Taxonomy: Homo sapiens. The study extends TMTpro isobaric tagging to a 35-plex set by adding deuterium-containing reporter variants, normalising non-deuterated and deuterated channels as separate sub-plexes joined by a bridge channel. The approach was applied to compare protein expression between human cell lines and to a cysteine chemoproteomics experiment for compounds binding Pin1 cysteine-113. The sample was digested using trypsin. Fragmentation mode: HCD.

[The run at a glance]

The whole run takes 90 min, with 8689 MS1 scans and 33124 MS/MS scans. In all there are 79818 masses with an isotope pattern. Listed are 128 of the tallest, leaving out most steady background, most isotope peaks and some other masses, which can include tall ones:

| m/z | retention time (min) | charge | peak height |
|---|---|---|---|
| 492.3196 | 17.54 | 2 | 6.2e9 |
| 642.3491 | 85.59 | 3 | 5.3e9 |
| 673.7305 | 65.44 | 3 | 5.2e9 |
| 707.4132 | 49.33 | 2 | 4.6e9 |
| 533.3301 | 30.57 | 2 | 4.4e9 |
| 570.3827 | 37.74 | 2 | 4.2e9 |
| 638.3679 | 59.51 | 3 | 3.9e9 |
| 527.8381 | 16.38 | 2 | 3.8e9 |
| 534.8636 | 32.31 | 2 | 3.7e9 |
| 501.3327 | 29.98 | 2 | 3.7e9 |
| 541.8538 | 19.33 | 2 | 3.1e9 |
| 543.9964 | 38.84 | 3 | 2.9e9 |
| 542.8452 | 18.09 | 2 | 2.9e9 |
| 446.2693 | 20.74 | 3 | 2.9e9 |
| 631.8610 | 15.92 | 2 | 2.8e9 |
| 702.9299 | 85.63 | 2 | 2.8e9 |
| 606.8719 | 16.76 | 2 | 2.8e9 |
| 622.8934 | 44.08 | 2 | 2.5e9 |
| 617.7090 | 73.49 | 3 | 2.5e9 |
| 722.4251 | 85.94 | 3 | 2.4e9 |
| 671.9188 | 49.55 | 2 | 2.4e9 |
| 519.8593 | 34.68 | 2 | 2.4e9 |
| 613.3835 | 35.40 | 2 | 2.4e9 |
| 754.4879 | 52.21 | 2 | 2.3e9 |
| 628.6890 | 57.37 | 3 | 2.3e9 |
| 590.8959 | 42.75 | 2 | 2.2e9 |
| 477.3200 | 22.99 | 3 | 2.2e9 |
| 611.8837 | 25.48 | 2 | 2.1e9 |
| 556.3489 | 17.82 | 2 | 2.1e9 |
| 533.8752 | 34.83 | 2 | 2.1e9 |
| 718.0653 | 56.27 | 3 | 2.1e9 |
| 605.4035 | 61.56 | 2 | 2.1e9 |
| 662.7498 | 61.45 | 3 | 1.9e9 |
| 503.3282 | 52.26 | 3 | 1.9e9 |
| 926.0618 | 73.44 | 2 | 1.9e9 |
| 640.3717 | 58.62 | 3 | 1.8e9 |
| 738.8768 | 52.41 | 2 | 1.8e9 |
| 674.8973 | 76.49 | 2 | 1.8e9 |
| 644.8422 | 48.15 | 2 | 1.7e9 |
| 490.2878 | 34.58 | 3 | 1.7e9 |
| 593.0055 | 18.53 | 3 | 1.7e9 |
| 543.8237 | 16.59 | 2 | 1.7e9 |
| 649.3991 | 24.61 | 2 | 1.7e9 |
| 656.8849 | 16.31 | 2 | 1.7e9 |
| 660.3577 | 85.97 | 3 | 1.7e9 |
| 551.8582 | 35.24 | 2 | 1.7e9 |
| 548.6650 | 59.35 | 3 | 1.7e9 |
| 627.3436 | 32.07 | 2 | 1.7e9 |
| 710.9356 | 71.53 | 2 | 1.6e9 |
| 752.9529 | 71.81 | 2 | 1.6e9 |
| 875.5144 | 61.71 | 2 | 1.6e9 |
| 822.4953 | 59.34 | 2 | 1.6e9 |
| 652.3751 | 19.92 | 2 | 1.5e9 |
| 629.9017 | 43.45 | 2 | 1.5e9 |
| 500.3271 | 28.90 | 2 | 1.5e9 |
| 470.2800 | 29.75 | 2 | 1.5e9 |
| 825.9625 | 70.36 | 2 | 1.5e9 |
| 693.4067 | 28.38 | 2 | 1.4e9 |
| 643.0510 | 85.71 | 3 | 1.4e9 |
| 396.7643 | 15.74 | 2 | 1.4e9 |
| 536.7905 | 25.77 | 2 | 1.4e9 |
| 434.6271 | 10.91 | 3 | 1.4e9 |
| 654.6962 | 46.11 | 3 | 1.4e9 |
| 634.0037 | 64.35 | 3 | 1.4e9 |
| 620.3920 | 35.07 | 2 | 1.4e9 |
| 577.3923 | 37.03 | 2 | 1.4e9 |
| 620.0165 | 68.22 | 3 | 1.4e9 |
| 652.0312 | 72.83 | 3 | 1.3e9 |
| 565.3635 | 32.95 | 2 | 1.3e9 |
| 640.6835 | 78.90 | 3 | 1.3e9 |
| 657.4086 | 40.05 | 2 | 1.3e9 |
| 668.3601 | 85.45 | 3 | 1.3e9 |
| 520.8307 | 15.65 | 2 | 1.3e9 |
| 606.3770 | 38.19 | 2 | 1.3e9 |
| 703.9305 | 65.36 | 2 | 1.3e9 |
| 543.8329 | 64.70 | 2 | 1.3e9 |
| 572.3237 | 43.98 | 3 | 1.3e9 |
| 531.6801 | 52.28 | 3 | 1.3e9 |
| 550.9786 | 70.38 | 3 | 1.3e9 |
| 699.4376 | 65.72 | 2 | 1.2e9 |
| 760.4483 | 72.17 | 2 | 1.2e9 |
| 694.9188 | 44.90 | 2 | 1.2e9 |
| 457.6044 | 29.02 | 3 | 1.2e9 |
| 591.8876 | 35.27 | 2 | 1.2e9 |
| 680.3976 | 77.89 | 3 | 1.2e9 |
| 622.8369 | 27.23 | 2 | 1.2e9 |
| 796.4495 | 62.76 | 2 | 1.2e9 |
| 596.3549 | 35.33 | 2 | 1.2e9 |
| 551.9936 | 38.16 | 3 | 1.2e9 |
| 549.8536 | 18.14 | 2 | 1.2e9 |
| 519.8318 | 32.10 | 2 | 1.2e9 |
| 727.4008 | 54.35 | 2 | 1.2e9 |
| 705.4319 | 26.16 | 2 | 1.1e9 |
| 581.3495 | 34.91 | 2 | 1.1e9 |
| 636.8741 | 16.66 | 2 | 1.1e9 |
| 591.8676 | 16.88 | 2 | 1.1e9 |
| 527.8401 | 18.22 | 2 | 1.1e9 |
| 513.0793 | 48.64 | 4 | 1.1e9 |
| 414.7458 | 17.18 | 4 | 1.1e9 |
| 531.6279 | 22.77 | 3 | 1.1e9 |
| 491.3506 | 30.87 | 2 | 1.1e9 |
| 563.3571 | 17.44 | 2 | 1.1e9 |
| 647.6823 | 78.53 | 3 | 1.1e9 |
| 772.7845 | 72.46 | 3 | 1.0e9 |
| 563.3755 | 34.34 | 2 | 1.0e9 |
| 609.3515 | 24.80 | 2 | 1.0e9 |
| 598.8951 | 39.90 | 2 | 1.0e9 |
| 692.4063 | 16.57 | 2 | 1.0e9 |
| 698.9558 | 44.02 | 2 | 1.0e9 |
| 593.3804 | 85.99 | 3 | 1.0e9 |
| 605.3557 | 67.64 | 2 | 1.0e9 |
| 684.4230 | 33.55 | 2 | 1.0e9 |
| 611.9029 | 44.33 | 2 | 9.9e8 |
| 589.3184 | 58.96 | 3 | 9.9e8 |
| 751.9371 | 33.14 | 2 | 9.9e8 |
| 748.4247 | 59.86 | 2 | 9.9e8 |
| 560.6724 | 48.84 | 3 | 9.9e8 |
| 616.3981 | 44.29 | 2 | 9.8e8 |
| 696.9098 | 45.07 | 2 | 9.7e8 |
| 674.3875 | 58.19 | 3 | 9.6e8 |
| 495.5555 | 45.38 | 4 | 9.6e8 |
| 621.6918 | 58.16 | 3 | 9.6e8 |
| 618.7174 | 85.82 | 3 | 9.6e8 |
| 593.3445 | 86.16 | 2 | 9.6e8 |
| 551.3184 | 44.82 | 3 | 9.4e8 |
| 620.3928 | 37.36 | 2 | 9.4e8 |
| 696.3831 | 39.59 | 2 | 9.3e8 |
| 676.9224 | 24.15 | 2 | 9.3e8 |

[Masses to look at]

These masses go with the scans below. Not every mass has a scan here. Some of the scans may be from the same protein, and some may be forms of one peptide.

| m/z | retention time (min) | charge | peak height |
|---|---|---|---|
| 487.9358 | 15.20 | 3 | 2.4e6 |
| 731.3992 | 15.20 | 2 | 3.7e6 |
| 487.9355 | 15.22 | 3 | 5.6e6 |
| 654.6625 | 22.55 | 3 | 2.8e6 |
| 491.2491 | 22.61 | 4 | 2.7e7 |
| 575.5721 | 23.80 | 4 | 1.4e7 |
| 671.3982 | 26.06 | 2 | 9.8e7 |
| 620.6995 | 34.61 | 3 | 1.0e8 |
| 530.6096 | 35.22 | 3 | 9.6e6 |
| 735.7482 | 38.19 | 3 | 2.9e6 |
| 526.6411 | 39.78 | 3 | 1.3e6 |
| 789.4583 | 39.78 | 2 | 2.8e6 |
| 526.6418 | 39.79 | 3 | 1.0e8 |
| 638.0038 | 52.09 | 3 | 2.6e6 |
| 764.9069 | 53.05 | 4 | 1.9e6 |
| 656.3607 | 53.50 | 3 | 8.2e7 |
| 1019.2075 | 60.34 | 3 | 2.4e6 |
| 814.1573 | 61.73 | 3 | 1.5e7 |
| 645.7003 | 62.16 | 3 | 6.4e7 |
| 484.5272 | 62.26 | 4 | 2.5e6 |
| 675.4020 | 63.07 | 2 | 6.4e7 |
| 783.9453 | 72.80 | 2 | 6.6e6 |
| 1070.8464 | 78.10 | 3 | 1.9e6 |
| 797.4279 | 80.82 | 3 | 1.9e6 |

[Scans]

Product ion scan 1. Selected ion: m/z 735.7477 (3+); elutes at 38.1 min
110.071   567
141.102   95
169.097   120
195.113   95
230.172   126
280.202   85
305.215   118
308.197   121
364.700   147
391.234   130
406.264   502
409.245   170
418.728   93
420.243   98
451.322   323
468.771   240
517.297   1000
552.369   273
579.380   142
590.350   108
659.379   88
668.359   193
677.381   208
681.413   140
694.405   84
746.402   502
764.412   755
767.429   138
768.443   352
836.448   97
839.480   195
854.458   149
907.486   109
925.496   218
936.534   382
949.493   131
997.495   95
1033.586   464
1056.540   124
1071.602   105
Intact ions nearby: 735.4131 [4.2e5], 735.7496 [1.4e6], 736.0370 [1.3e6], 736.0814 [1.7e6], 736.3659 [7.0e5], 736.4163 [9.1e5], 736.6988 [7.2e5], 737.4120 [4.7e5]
Explained peaks:
517.297	y7++
764.412	b5
406.264	b1
746.402	b5-H2O
1033.586	y7
936.534	y6
768.443	y4
451.322	y1
552.369	y2
468.771	y6++
677.381	b4
839.480	y5
409.245	internal-PPIT
681.413	y3
308.197	internal-PPI
169.097	internal-PA
305.215	intact tag
590.350	b3
1071.602	b8
420.243	y5++
141.102	internal-PA-CO
195.113	internal-PP
Candidates, best first:
1. [TMTpro]-TPSSSPPITPPASETK[TMTpro], 99%
Protein: Denticleless protein homolog (DTL, Q9NZJ0)
Another precursor seems to contribute: [TMTpro]-DFTVSAM[Oxidation]HGDMDQK[TMTpro]/3 at m/z 736.03, with y2 579.380, b3 668.359, y3 694.405, b4 767.429, b5 854.458, b6 925.496, y6 997.495

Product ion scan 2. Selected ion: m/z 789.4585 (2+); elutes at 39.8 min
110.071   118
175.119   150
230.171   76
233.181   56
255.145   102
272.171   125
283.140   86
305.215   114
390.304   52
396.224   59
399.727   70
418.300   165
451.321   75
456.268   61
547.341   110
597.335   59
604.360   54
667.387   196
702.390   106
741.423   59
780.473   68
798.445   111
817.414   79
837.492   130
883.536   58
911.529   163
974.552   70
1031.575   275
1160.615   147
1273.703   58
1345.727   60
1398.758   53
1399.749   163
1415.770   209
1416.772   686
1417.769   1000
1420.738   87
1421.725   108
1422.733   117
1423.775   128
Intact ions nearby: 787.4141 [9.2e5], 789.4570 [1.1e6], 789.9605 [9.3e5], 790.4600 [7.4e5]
Explained peaks:
1031.575	y10
667.387	y6
418.300	b1
911.529	b6
175.119	y1
1160.615	y11
837.492	y8
272.171	y2
110.071	H immonium
305.215	intact tag
798.445	b5
547.341	b2
255.145	y2-NH3
283.140	internal-PAN
974.552	y9
780.473	y7
456.268	b6++
741.423	b4
597.335	b9++
396.224	internal-LPAN
883.536	a6
604.360	b3
390.304	a1
Candidates, best first:
1. [TMTpro]-LEGHGLPANLPR, 99%
Protein: EH domain-containing protein 2 (EHD2, Q9NZN4)

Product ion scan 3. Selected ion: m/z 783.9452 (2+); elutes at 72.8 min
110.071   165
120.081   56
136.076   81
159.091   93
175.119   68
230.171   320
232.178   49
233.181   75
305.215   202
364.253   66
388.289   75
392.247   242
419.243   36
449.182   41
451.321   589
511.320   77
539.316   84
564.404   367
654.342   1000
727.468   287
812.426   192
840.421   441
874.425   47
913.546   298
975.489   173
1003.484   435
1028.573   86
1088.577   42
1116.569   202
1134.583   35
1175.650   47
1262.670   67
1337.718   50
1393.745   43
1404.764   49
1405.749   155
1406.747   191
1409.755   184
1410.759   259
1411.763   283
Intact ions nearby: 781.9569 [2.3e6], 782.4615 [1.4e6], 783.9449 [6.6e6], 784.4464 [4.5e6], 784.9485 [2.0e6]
Explained peaks:
654.342	b3
451.321	y1
840.421	b4
1003.484	b5
564.404	y2
913.546	y4
727.468	y3
392.247	b1
1116.569	b6
305.215	intact tag
812.426	a4
975.489	a5
159.091	W immonium
1028.573	y5
539.316	b2
136.076	Y immonium
511.320	a2
364.253	a1
120.081	F immonium
1175.650	y6
1088.577	a6
449.182	internal-FDW
Candidates, best first:
1. [TMTpro]-SFDWYLK[TMTpro], 50%
2. [TMTpro]-SFDWYIK[TMTpro], 50%
I/L variants: identical fragment masses.
Protein: Polypeptide N-acetylgalactosaminyltransferase 4 (GALNT4, Q8N4A0) (or a close relative)

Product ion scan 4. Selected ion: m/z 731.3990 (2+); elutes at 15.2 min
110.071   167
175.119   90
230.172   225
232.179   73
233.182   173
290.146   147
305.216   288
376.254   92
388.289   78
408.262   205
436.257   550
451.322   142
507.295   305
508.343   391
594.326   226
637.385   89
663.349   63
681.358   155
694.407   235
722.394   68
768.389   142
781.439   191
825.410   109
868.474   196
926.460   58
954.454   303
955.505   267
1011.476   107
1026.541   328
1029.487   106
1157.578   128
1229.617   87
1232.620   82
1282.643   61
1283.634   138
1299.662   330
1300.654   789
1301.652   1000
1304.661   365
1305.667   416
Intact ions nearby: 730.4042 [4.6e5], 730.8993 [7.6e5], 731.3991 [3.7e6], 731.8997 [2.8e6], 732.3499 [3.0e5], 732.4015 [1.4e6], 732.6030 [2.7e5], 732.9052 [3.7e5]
Explained peaks:
436.257	b1
508.343	y2
1026.541	y8
507.295	b2
954.454	b7
305.216	intact tag
955.505	y7
694.407	y4
594.326	b3
408.262	a1
868.474	y6
781.439	y5
681.358	b4
768.389	b5
451.322	y1
825.410	b6
1011.476	b8
637.385	y3
722.394	p-H2O++
663.349	b4-H2O
926.460	a7
Candidates, best first:
1. [TMTpro]-MASSSGEGK[TMTpro], 99%
Protein: NADPH--cytochrome P450 reductase (POR, P16435)

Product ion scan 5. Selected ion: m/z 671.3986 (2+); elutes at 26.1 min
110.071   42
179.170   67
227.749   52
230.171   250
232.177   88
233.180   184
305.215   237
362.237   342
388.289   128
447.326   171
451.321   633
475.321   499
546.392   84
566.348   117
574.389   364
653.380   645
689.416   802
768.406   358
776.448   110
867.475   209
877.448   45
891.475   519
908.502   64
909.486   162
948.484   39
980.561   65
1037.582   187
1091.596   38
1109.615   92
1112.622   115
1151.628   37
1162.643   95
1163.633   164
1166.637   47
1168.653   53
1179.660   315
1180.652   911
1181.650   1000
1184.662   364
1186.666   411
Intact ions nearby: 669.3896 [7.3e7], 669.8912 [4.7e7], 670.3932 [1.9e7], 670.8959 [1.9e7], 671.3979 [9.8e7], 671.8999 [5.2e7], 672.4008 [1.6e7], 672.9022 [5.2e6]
Explained peaks:
689.416	b4
653.380	y3
451.321	y1
891.475	b6
475.321	b2
574.389	b3
768.406	y4
362.237	b1
305.215	intact tag
867.475	y5
447.326	a2
566.348	y2
776.448	b5
546.392	a3
980.561	y6
Candidates, best first:
1. [TMTpro]-GLVDSDK[TMTpro], 99%
Protein: DNA ligase 1 (LIG1, P18858)

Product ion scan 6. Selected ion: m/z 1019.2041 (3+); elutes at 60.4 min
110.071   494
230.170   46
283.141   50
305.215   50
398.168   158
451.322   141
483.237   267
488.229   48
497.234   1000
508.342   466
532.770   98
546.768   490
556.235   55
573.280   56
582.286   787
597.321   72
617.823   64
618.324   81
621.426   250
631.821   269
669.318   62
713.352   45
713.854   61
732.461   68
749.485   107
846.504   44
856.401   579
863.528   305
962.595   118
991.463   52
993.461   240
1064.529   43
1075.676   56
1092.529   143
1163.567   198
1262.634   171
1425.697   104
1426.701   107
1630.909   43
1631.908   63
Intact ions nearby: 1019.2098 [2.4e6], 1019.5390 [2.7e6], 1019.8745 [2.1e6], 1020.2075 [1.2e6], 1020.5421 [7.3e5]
Explained peaks:
497.234	b6++
582.286	b8++
856.401	b5
110.071	H immonium
546.768	b7++
508.342	y2
863.528	y5
631.821	b9++
621.426	y3
993.461	b6
1163.567	b8
1262.634	b9
398.168	internal-PAND
1092.529	b7
451.322	y1
962.595	y6
1426.701	b10 M+1
749.485	y4
1425.697	b10
597.321	b2
732.461	y4-NH3
1631.908	y13 M+1
713.854	b10++ M+1
1075.676	y7
573.280	b8-H2O++
556.235	internal-PANDSA
305.215	intact tag
283.141	internal-PAN
488.229	b6-H2O++
713.352	b10++
846.504	y5-NH3
1064.529	a7
1630.909	y13
Candidates, best first:
1. [TMTpro]-YESGDHVAVYPANDSALVNQLGK[TMTpro], 99%
Protein: NADPH--cytochrome P450 reductase (POR, P16435)

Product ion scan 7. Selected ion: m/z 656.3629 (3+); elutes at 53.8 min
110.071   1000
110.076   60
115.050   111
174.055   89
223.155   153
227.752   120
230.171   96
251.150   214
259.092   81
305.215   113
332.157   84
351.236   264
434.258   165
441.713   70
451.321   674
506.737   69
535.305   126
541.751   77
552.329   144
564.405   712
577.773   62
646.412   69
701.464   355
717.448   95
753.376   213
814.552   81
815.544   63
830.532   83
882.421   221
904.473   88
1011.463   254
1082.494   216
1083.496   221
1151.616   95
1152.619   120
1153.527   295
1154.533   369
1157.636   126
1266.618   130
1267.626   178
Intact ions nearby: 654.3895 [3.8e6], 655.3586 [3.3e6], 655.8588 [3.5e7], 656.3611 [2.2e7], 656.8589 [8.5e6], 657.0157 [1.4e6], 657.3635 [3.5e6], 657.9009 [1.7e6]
Explained peaks:
110.071	H immonium
564.405	y2
451.321	y1
1154.533	b7 M+1
701.464	y3
1153.527	b7
351.236	y3++
1011.463	b5
882.421	b4
1083.496	b6 M+1
1082.494	b6
251.150	internal-LH
753.376	b3
1267.626	b8 M+1
434.258	b1
223.155	internal-LH-CO
1266.618	b8
535.305	b2
305.215	intact tag
259.092	internal-EE
814.552	y4
Candidates, best first:
1. [TMTpro]-ETW[Dioxidation]EEAALHLK[TMTpro], 90%
Protein: Nucleotide triphosphate diphosphatase NUDT15 (NUDT15, Q9NV35)

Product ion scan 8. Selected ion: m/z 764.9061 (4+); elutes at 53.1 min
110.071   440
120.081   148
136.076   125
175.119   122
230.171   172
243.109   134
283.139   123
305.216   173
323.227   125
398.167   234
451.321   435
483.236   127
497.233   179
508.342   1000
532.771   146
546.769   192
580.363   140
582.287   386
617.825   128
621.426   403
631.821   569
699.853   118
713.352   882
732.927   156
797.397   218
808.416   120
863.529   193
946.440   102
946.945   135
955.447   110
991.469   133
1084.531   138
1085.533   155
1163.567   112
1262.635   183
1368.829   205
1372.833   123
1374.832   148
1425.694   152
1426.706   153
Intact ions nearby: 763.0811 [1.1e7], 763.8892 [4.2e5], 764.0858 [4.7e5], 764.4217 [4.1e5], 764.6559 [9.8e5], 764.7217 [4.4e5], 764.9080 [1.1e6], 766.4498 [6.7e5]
Explained peaks:
508.342	y2
713.352	b10++
631.821	b9++
110.071	H immonium
451.321	y1
621.426	y3
582.287	b8++
398.167	internal-PAND
797.397	b12++
863.529	y5
546.769	b7++
1262.635	b9
497.233	b6++
305.216	intact tag
1426.706	b10 M+1
1425.694	b10
946.945	b15-H2O++ M+1
243.109	internal-NQ
136.076	Y immonium
283.139	internal-PAN
1163.567	b8
955.447	b15++
946.440	b15-H2O++
Candidates, best first:
1. [TMTpro]-YESGDHVAVYPANDSALVNQLGK[TMTpro] as its M+1 isotope, 98%
Protein: NADPH--cytochrome P450 reductase (POR, P16435)

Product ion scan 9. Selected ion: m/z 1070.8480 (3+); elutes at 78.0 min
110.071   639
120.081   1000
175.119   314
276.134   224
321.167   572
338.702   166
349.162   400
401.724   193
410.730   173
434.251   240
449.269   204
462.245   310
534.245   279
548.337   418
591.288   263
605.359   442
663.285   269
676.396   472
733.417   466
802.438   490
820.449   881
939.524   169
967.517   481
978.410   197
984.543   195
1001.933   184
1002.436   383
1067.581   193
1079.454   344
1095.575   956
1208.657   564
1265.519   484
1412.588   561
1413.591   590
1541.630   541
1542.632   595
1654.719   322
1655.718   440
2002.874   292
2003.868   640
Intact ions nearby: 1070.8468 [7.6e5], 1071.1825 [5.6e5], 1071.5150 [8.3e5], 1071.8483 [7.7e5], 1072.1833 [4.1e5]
Explained peaks:
120.081	F immonium
1095.575	b9
820.449	b7
2003.868	y17 M+1
110.071	H immonium
1542.632	y12 M+1
1413.591	y11 M+1
1208.657	b10
1412.588	y11
1541.630	y12
802.438	b7-H2O
1265.519	y10
967.517	b8
676.396	b5
733.417	b6
605.359	b4
1655.718	y13 M+1
548.337	b3
349.162	internal-PGGH
1002.436	y17++ M+1
1079.454	y8
1654.719	y13
175.119	y1
462.245	internal-PGGHL
2002.874	y17
534.245	y4
663.285	y5
591.288	internal-PGGHLE
276.134	internal-FQ
449.269	b2
978.410	y7
1067.581	a9
1001.933	y17++
939.524	a8
Candidates, best first:
1. [TMTpro]-GSVGAGSFQLPGGHLEFGETWEEC[Carbamidomethyl]AQR, 99%
Protein: Nucleotide triphosphate diphosphatase NUDT15 (NUDT15, Q9NV35)

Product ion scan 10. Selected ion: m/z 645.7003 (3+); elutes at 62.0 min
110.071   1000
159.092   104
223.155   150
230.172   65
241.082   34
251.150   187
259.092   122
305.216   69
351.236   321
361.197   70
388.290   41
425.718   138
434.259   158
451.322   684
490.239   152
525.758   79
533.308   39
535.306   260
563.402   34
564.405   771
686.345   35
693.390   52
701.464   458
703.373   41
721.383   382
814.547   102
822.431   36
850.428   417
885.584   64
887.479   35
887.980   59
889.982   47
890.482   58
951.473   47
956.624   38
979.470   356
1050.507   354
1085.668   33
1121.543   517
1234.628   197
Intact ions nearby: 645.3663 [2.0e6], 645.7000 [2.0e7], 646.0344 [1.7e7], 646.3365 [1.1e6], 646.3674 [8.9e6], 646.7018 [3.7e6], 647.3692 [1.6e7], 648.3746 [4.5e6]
Relative to scan 7, the neutral mass is about 31.99 Da lighter. Recurring here: scan 7's b1, b2, y1, y2, y3, y3++ and y4. Moved by the same mass: that scan's b3 to 721.383, b4 to 850.428, b5 to 979.470, b6 to 1050.507, b7 to 1121.543.
Explained peaks:
110.071	H immonium
564.405	y2
451.322	y1
1121.543	b7
701.464	y3
850.428	b4
721.383	b3
979.470	b5
1050.507	b6
351.236	y3++
535.306	b2
1234.628	b8
251.150	internal-LH
434.259	b1
223.155	internal-LH-CO
259.092	internal-EE
159.092	W immonium
814.547	y4
305.216	intact tag
885.584	y5
693.390	a3
951.473	a5
703.373	b3-H2O
956.624	y6
822.431	a4
686.345	b9++
241.082	internal-EE-H2O
1085.668	y7
Candidates, best first:
1. [TMTpro]-ETWEEAALHLK[TMTpro], 99%
Protein: Nucleotide triphosphate diphosphatase NUDT15 (NUDT15, Q9NV35)

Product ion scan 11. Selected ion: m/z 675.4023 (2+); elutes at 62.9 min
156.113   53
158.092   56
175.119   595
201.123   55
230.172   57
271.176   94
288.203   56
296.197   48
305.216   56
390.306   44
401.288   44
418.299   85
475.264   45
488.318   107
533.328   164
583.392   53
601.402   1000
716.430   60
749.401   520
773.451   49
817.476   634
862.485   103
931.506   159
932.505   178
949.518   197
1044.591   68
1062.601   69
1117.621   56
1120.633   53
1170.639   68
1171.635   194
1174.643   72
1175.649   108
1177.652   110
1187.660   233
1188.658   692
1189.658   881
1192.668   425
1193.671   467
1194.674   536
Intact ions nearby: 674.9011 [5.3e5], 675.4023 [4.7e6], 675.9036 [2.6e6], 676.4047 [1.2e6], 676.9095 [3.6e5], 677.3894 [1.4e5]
Explained peaks:
601.402	y5
817.476	y7
175.119	y1
749.401	b4
949.518	b6
932.505	y8
533.328	b2
931.506	b6-H2O
488.318	y4
862.485	b5
271.176	y2-NH3
418.299	b1
1062.601	b7
1044.591	b7-H2O
716.430	y6
288.203	y2
305.216	intact tag
158.092	y1-NH3
201.123	internal-IS
583.392	y5-H2O
390.306	a1
401.288	y3
Candidates, best first:
1. [TMTpro]-LDTDISLIR, 99%
Protein: Negative elongation factor C/D (NELFCD, Q8IXH7)

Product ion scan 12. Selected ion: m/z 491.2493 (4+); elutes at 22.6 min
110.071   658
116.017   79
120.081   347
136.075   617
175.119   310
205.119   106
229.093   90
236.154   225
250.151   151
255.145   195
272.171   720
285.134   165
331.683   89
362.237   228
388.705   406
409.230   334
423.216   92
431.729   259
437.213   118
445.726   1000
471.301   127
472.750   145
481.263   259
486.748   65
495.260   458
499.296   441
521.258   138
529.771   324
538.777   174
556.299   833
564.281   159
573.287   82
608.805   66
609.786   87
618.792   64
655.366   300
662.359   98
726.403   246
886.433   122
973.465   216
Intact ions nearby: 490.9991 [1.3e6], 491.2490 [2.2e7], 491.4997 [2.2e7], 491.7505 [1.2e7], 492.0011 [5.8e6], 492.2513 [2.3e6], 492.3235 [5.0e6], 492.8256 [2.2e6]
Explained peaks:
445.726	b5++
556.299	y4
272.171	y2
110.071	H immonium
136.075	Y immonium
495.260	b6++
499.296	b2
388.705	b4++
120.081	F immonium
409.230	y3
529.771	b7-H2O++
175.119	y1
655.366	y5
726.403	y6
362.237	b1
973.465	y8
255.145	y2-NH3
538.777	b7++
285.134	internal-FH
564.281	b12+++
250.151	b2++
471.301	a2
886.433	y7
437.213	b5-NH3++
205.119	y3++
662.359	b3
229.093	internal-NN
331.683	b3++
609.786	b8-H2O++
486.748	p-H2O++++
618.792	b8++
Candidates, best first:
1. [TMTpro]-GHYNNVSC[Carbamidomethyl]AVFHPR, 99%
Protein: Coatomer subunit alpha (COPA, P53621)

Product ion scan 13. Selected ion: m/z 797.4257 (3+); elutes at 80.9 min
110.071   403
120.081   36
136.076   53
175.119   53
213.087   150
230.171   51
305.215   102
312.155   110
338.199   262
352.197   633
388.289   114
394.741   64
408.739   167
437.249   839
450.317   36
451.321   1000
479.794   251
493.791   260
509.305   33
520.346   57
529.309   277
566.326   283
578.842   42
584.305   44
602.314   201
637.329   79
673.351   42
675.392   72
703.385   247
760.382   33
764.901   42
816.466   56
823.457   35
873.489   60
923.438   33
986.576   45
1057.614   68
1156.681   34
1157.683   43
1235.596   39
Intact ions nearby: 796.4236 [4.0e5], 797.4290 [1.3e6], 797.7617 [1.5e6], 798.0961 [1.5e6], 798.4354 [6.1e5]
Explained peaks:
451.321	y1
437.249	b6++
352.197	b4++
110.071	H immonium
566.326	b3
529.309	b8++
493.791	b7++
703.385	b4
602.314	y2
408.739	b5++
213.087	internal-PD
312.155	internal-VPD
305.215	intact tag
675.392	a4
1057.614	b8
873.489	b6
816.466	b5
136.076	Y immonium
986.576	b7
584.305	y2-H2O
1157.683	b9 M+1
673.351	y3
578.842	b9++
120.081	F immonium
1156.681	b9
509.305	b2
760.382	y4
923.438	y5
Candidates, best first:
1. [TMTpro]-GFGHIGIAVPDVYSAC[Trioxidation]K[TMTpro], 90%
Protein: Lactoylglutathione lyase (GLO1, Q04760)

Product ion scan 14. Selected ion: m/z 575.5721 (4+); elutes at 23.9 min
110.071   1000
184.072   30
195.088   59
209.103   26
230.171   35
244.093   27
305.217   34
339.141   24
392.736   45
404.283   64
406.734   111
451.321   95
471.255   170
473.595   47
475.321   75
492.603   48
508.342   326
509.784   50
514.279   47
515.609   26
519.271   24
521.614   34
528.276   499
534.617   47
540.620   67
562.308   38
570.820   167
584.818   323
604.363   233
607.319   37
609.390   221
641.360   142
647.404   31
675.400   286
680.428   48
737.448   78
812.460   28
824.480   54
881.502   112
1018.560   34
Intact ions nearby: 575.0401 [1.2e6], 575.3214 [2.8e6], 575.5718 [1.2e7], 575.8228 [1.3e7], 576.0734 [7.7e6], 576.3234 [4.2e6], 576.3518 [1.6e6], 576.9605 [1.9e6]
Explained peaks:
110.071	H immonium
528.276	b7++
508.342	y2
584.818	b8++
675.400	b4
604.363	b3
609.390	y3
471.255	b6++
641.360	b9++
881.502	y7
406.734	b5++
451.321	y1
737.448	y5
475.321	b2
540.620	b13+++
404.283	b1
195.088	internal-HG
824.480	y6
509.784	y8++
680.428	y4
492.603	b11+++
473.595	b10+++
521.614	b12+++
1018.560	y8
305.217	intact tag
647.404	a4
812.460	b5
244.093	internal-EN
209.103	internal-AH
519.271	b7-H2O++
339.141	internal-HGSG
Candidates, best first:
1. [TMTpro]-VAEAHENIIHGSGATGK[TMTpro], 99%
Protein: Quinone oxidoreductase (CRYZ, Q08257)

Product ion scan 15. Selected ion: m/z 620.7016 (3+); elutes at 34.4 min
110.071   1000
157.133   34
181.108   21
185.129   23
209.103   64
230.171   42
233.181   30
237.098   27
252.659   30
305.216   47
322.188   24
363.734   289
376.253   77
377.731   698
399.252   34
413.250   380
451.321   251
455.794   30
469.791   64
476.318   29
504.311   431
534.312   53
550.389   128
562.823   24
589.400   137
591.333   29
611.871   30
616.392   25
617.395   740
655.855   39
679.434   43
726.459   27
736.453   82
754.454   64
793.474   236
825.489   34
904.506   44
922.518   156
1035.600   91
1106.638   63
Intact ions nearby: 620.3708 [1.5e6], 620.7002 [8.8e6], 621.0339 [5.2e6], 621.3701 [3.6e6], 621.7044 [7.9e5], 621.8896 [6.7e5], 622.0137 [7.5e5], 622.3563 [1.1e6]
Explained peaks:
110.071	H immonium
617.395	b3
377.731	b4++
504.311	b2
413.250	b5++
451.321	y1
793.474	y5
922.518	y6
589.400	a3
550.389	y2
1035.600	y7
736.453	y4
376.253	b1
754.454	b4
209.103	internal-HA
469.791	b6++
1106.638	y8
534.312	b7++
305.216	intact tag
904.506	y6-H2O
679.434	y3
655.855	b10++
825.489	b5
157.133	internal-AL-CO
476.318	a2
591.333	b9++
726.459	a4
562.823	b8++
322.188	internal-IHA
185.129	internal-AL
181.108	internal-HA-CO
Candidates, best first:
1. [TMTpro]-AQIHALEGGEVK[TMTpro], 99%
Protein: DNA ligase 1 (LIG1, P18858)

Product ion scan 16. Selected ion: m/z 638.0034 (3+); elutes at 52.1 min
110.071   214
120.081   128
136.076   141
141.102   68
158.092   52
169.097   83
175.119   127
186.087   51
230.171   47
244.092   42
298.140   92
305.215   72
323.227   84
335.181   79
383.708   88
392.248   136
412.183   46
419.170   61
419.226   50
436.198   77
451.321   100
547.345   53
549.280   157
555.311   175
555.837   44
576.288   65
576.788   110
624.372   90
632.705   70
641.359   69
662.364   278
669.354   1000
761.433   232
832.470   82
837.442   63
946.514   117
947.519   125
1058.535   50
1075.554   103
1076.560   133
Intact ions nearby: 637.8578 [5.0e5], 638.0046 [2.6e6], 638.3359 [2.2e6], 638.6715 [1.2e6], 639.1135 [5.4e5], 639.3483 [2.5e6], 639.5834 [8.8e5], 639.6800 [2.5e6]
Explained peaks:
669.354	b3
662.364	y5
761.433	y6
555.311	b2
549.280	y4
136.076	Y immonium
392.248	b1
1076.560	y9 M+1
175.119	y1
947.519	y8 M+1
946.514	y8
1075.554	y9
298.140	internal-PAE
169.097	internal-PA
832.470	y7
436.198	y3
305.215	intact tag
641.359	a3
141.102	internal-PA-CO
837.442	b5
419.170	y3-NH3
158.092	y1-NH3
186.087	internal-NA
1058.535	y9-NH3
412.183	internal-NPAE
244.092	internal-EN
Candidates, best first:
1. [TMTpro]-SYNPAENAVLLC[Carbamidomethyl]TR, 99%
Protein: Coatomer subunit alpha (COPA, P53621)

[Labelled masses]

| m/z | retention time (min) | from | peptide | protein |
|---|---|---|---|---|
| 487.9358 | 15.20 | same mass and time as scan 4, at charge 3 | [TMTpro]-MASSSGEGK[TMTpro] | POR |
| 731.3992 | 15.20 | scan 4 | [TMTpro]-MASSSGEGK[TMTpro] | POR |
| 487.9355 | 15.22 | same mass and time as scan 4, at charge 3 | [TMTpro]-MASSSGEGK[TMTpro] | POR |
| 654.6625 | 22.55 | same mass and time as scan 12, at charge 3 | [TMTpro]-GHYNNVSC[Carbamidomethyl]AVFHPR | COPA |
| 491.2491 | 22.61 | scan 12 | [TMTpro]-GHYNNVSC[Carbamidomethyl]AVFHPR | COPA |
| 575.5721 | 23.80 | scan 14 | [TMTpro]-VAEAHENIIHGSGATGK[TMTpro] | CRYZ |
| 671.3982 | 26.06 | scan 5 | [TMTpro]-GLVDSDK[TMTpro] | LIG1 |
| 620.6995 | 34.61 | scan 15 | [TMTpro]-AQIHALEGGEVK[TMTpro] | LIG1 |
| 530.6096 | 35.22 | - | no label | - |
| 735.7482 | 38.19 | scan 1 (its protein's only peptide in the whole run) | [TMTpro]-TPSSSPPITPPASETK[TMTpro] | DTL (rests on one peptide) |
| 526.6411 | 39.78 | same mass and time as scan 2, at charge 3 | [TMTpro]-LEGHGLPANLPR | EHD2 |
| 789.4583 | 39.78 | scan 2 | [TMTpro]-LEGHGLPANLPR | EHD2 |
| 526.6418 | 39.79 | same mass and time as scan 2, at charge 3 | [TMTpro]-LEGHGLPANLPR | EHD2 |
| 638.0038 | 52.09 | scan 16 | [TMTpro]-SYNPAENAVLLC[Carbamidomethyl]TR | COPA |
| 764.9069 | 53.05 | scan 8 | [TMTpro]-YESGDHVAVYPANDSALVNQLGK[TMTpro] as its M+1 isotope | POR |
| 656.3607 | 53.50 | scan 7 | [TMTpro]-ETW[Dioxidation]EEAALHLK[TMTpro] | NUDT15 |
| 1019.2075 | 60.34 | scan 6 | [TMTpro]-YESGDHVAVYPANDSALVNQLGK[TMTpro] | POR |
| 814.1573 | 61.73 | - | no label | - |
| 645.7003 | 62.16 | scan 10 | [TMTpro]-ETWEEAALHLK[TMTpro] | NUDT15 |
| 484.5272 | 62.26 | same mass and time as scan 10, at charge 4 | [TMTpro]-ETWEEAALHLK[TMTpro] | NUDT15 |
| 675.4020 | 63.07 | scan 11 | [TMTpro]-LDTDISLIR | NELFCD |
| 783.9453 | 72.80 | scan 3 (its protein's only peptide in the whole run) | [TMTpro]-SFDWYLK[TMTpro] (I or L uncertain) | GALNT4 (or a close relative) (rests on one peptide) |
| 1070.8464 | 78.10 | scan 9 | [TMTpro]-GSVGAGSFQLPGGHLEFGETWEEC[Carbamidomethyl]AQR | NUDT15 |
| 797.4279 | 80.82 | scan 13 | [TMTpro]-GFGHIGIAVPDVYSAC[Trioxidation]K[TMTpro] | GLO1 |

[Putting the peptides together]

- Scans 4, 6 and 8: 2 peptides of NADPH--cytochrome P450 reductase (POR, P16435). These scans cover residues 314-336 and 405-413 of its 677 residues.
- Scans 5 and 15: 2 peptides of DNA ligase 1 (LIG1, P18858). These scans cover residues 574-585 and 860-866 of its 919 residues.
- Scans 7, 9 and 10: 2 peptides of Nucleotide triphosphate diphosphatase NUDT15 (NUDT15, Q9NV35). These scans cover residues 36-73 of its 164 residues.
- Scans 12 and 16: 2 peptides of Coatomer subunit alpha (COPA, P53621). These scans cover residues 247-260 and 369-382 of its 1224 residues.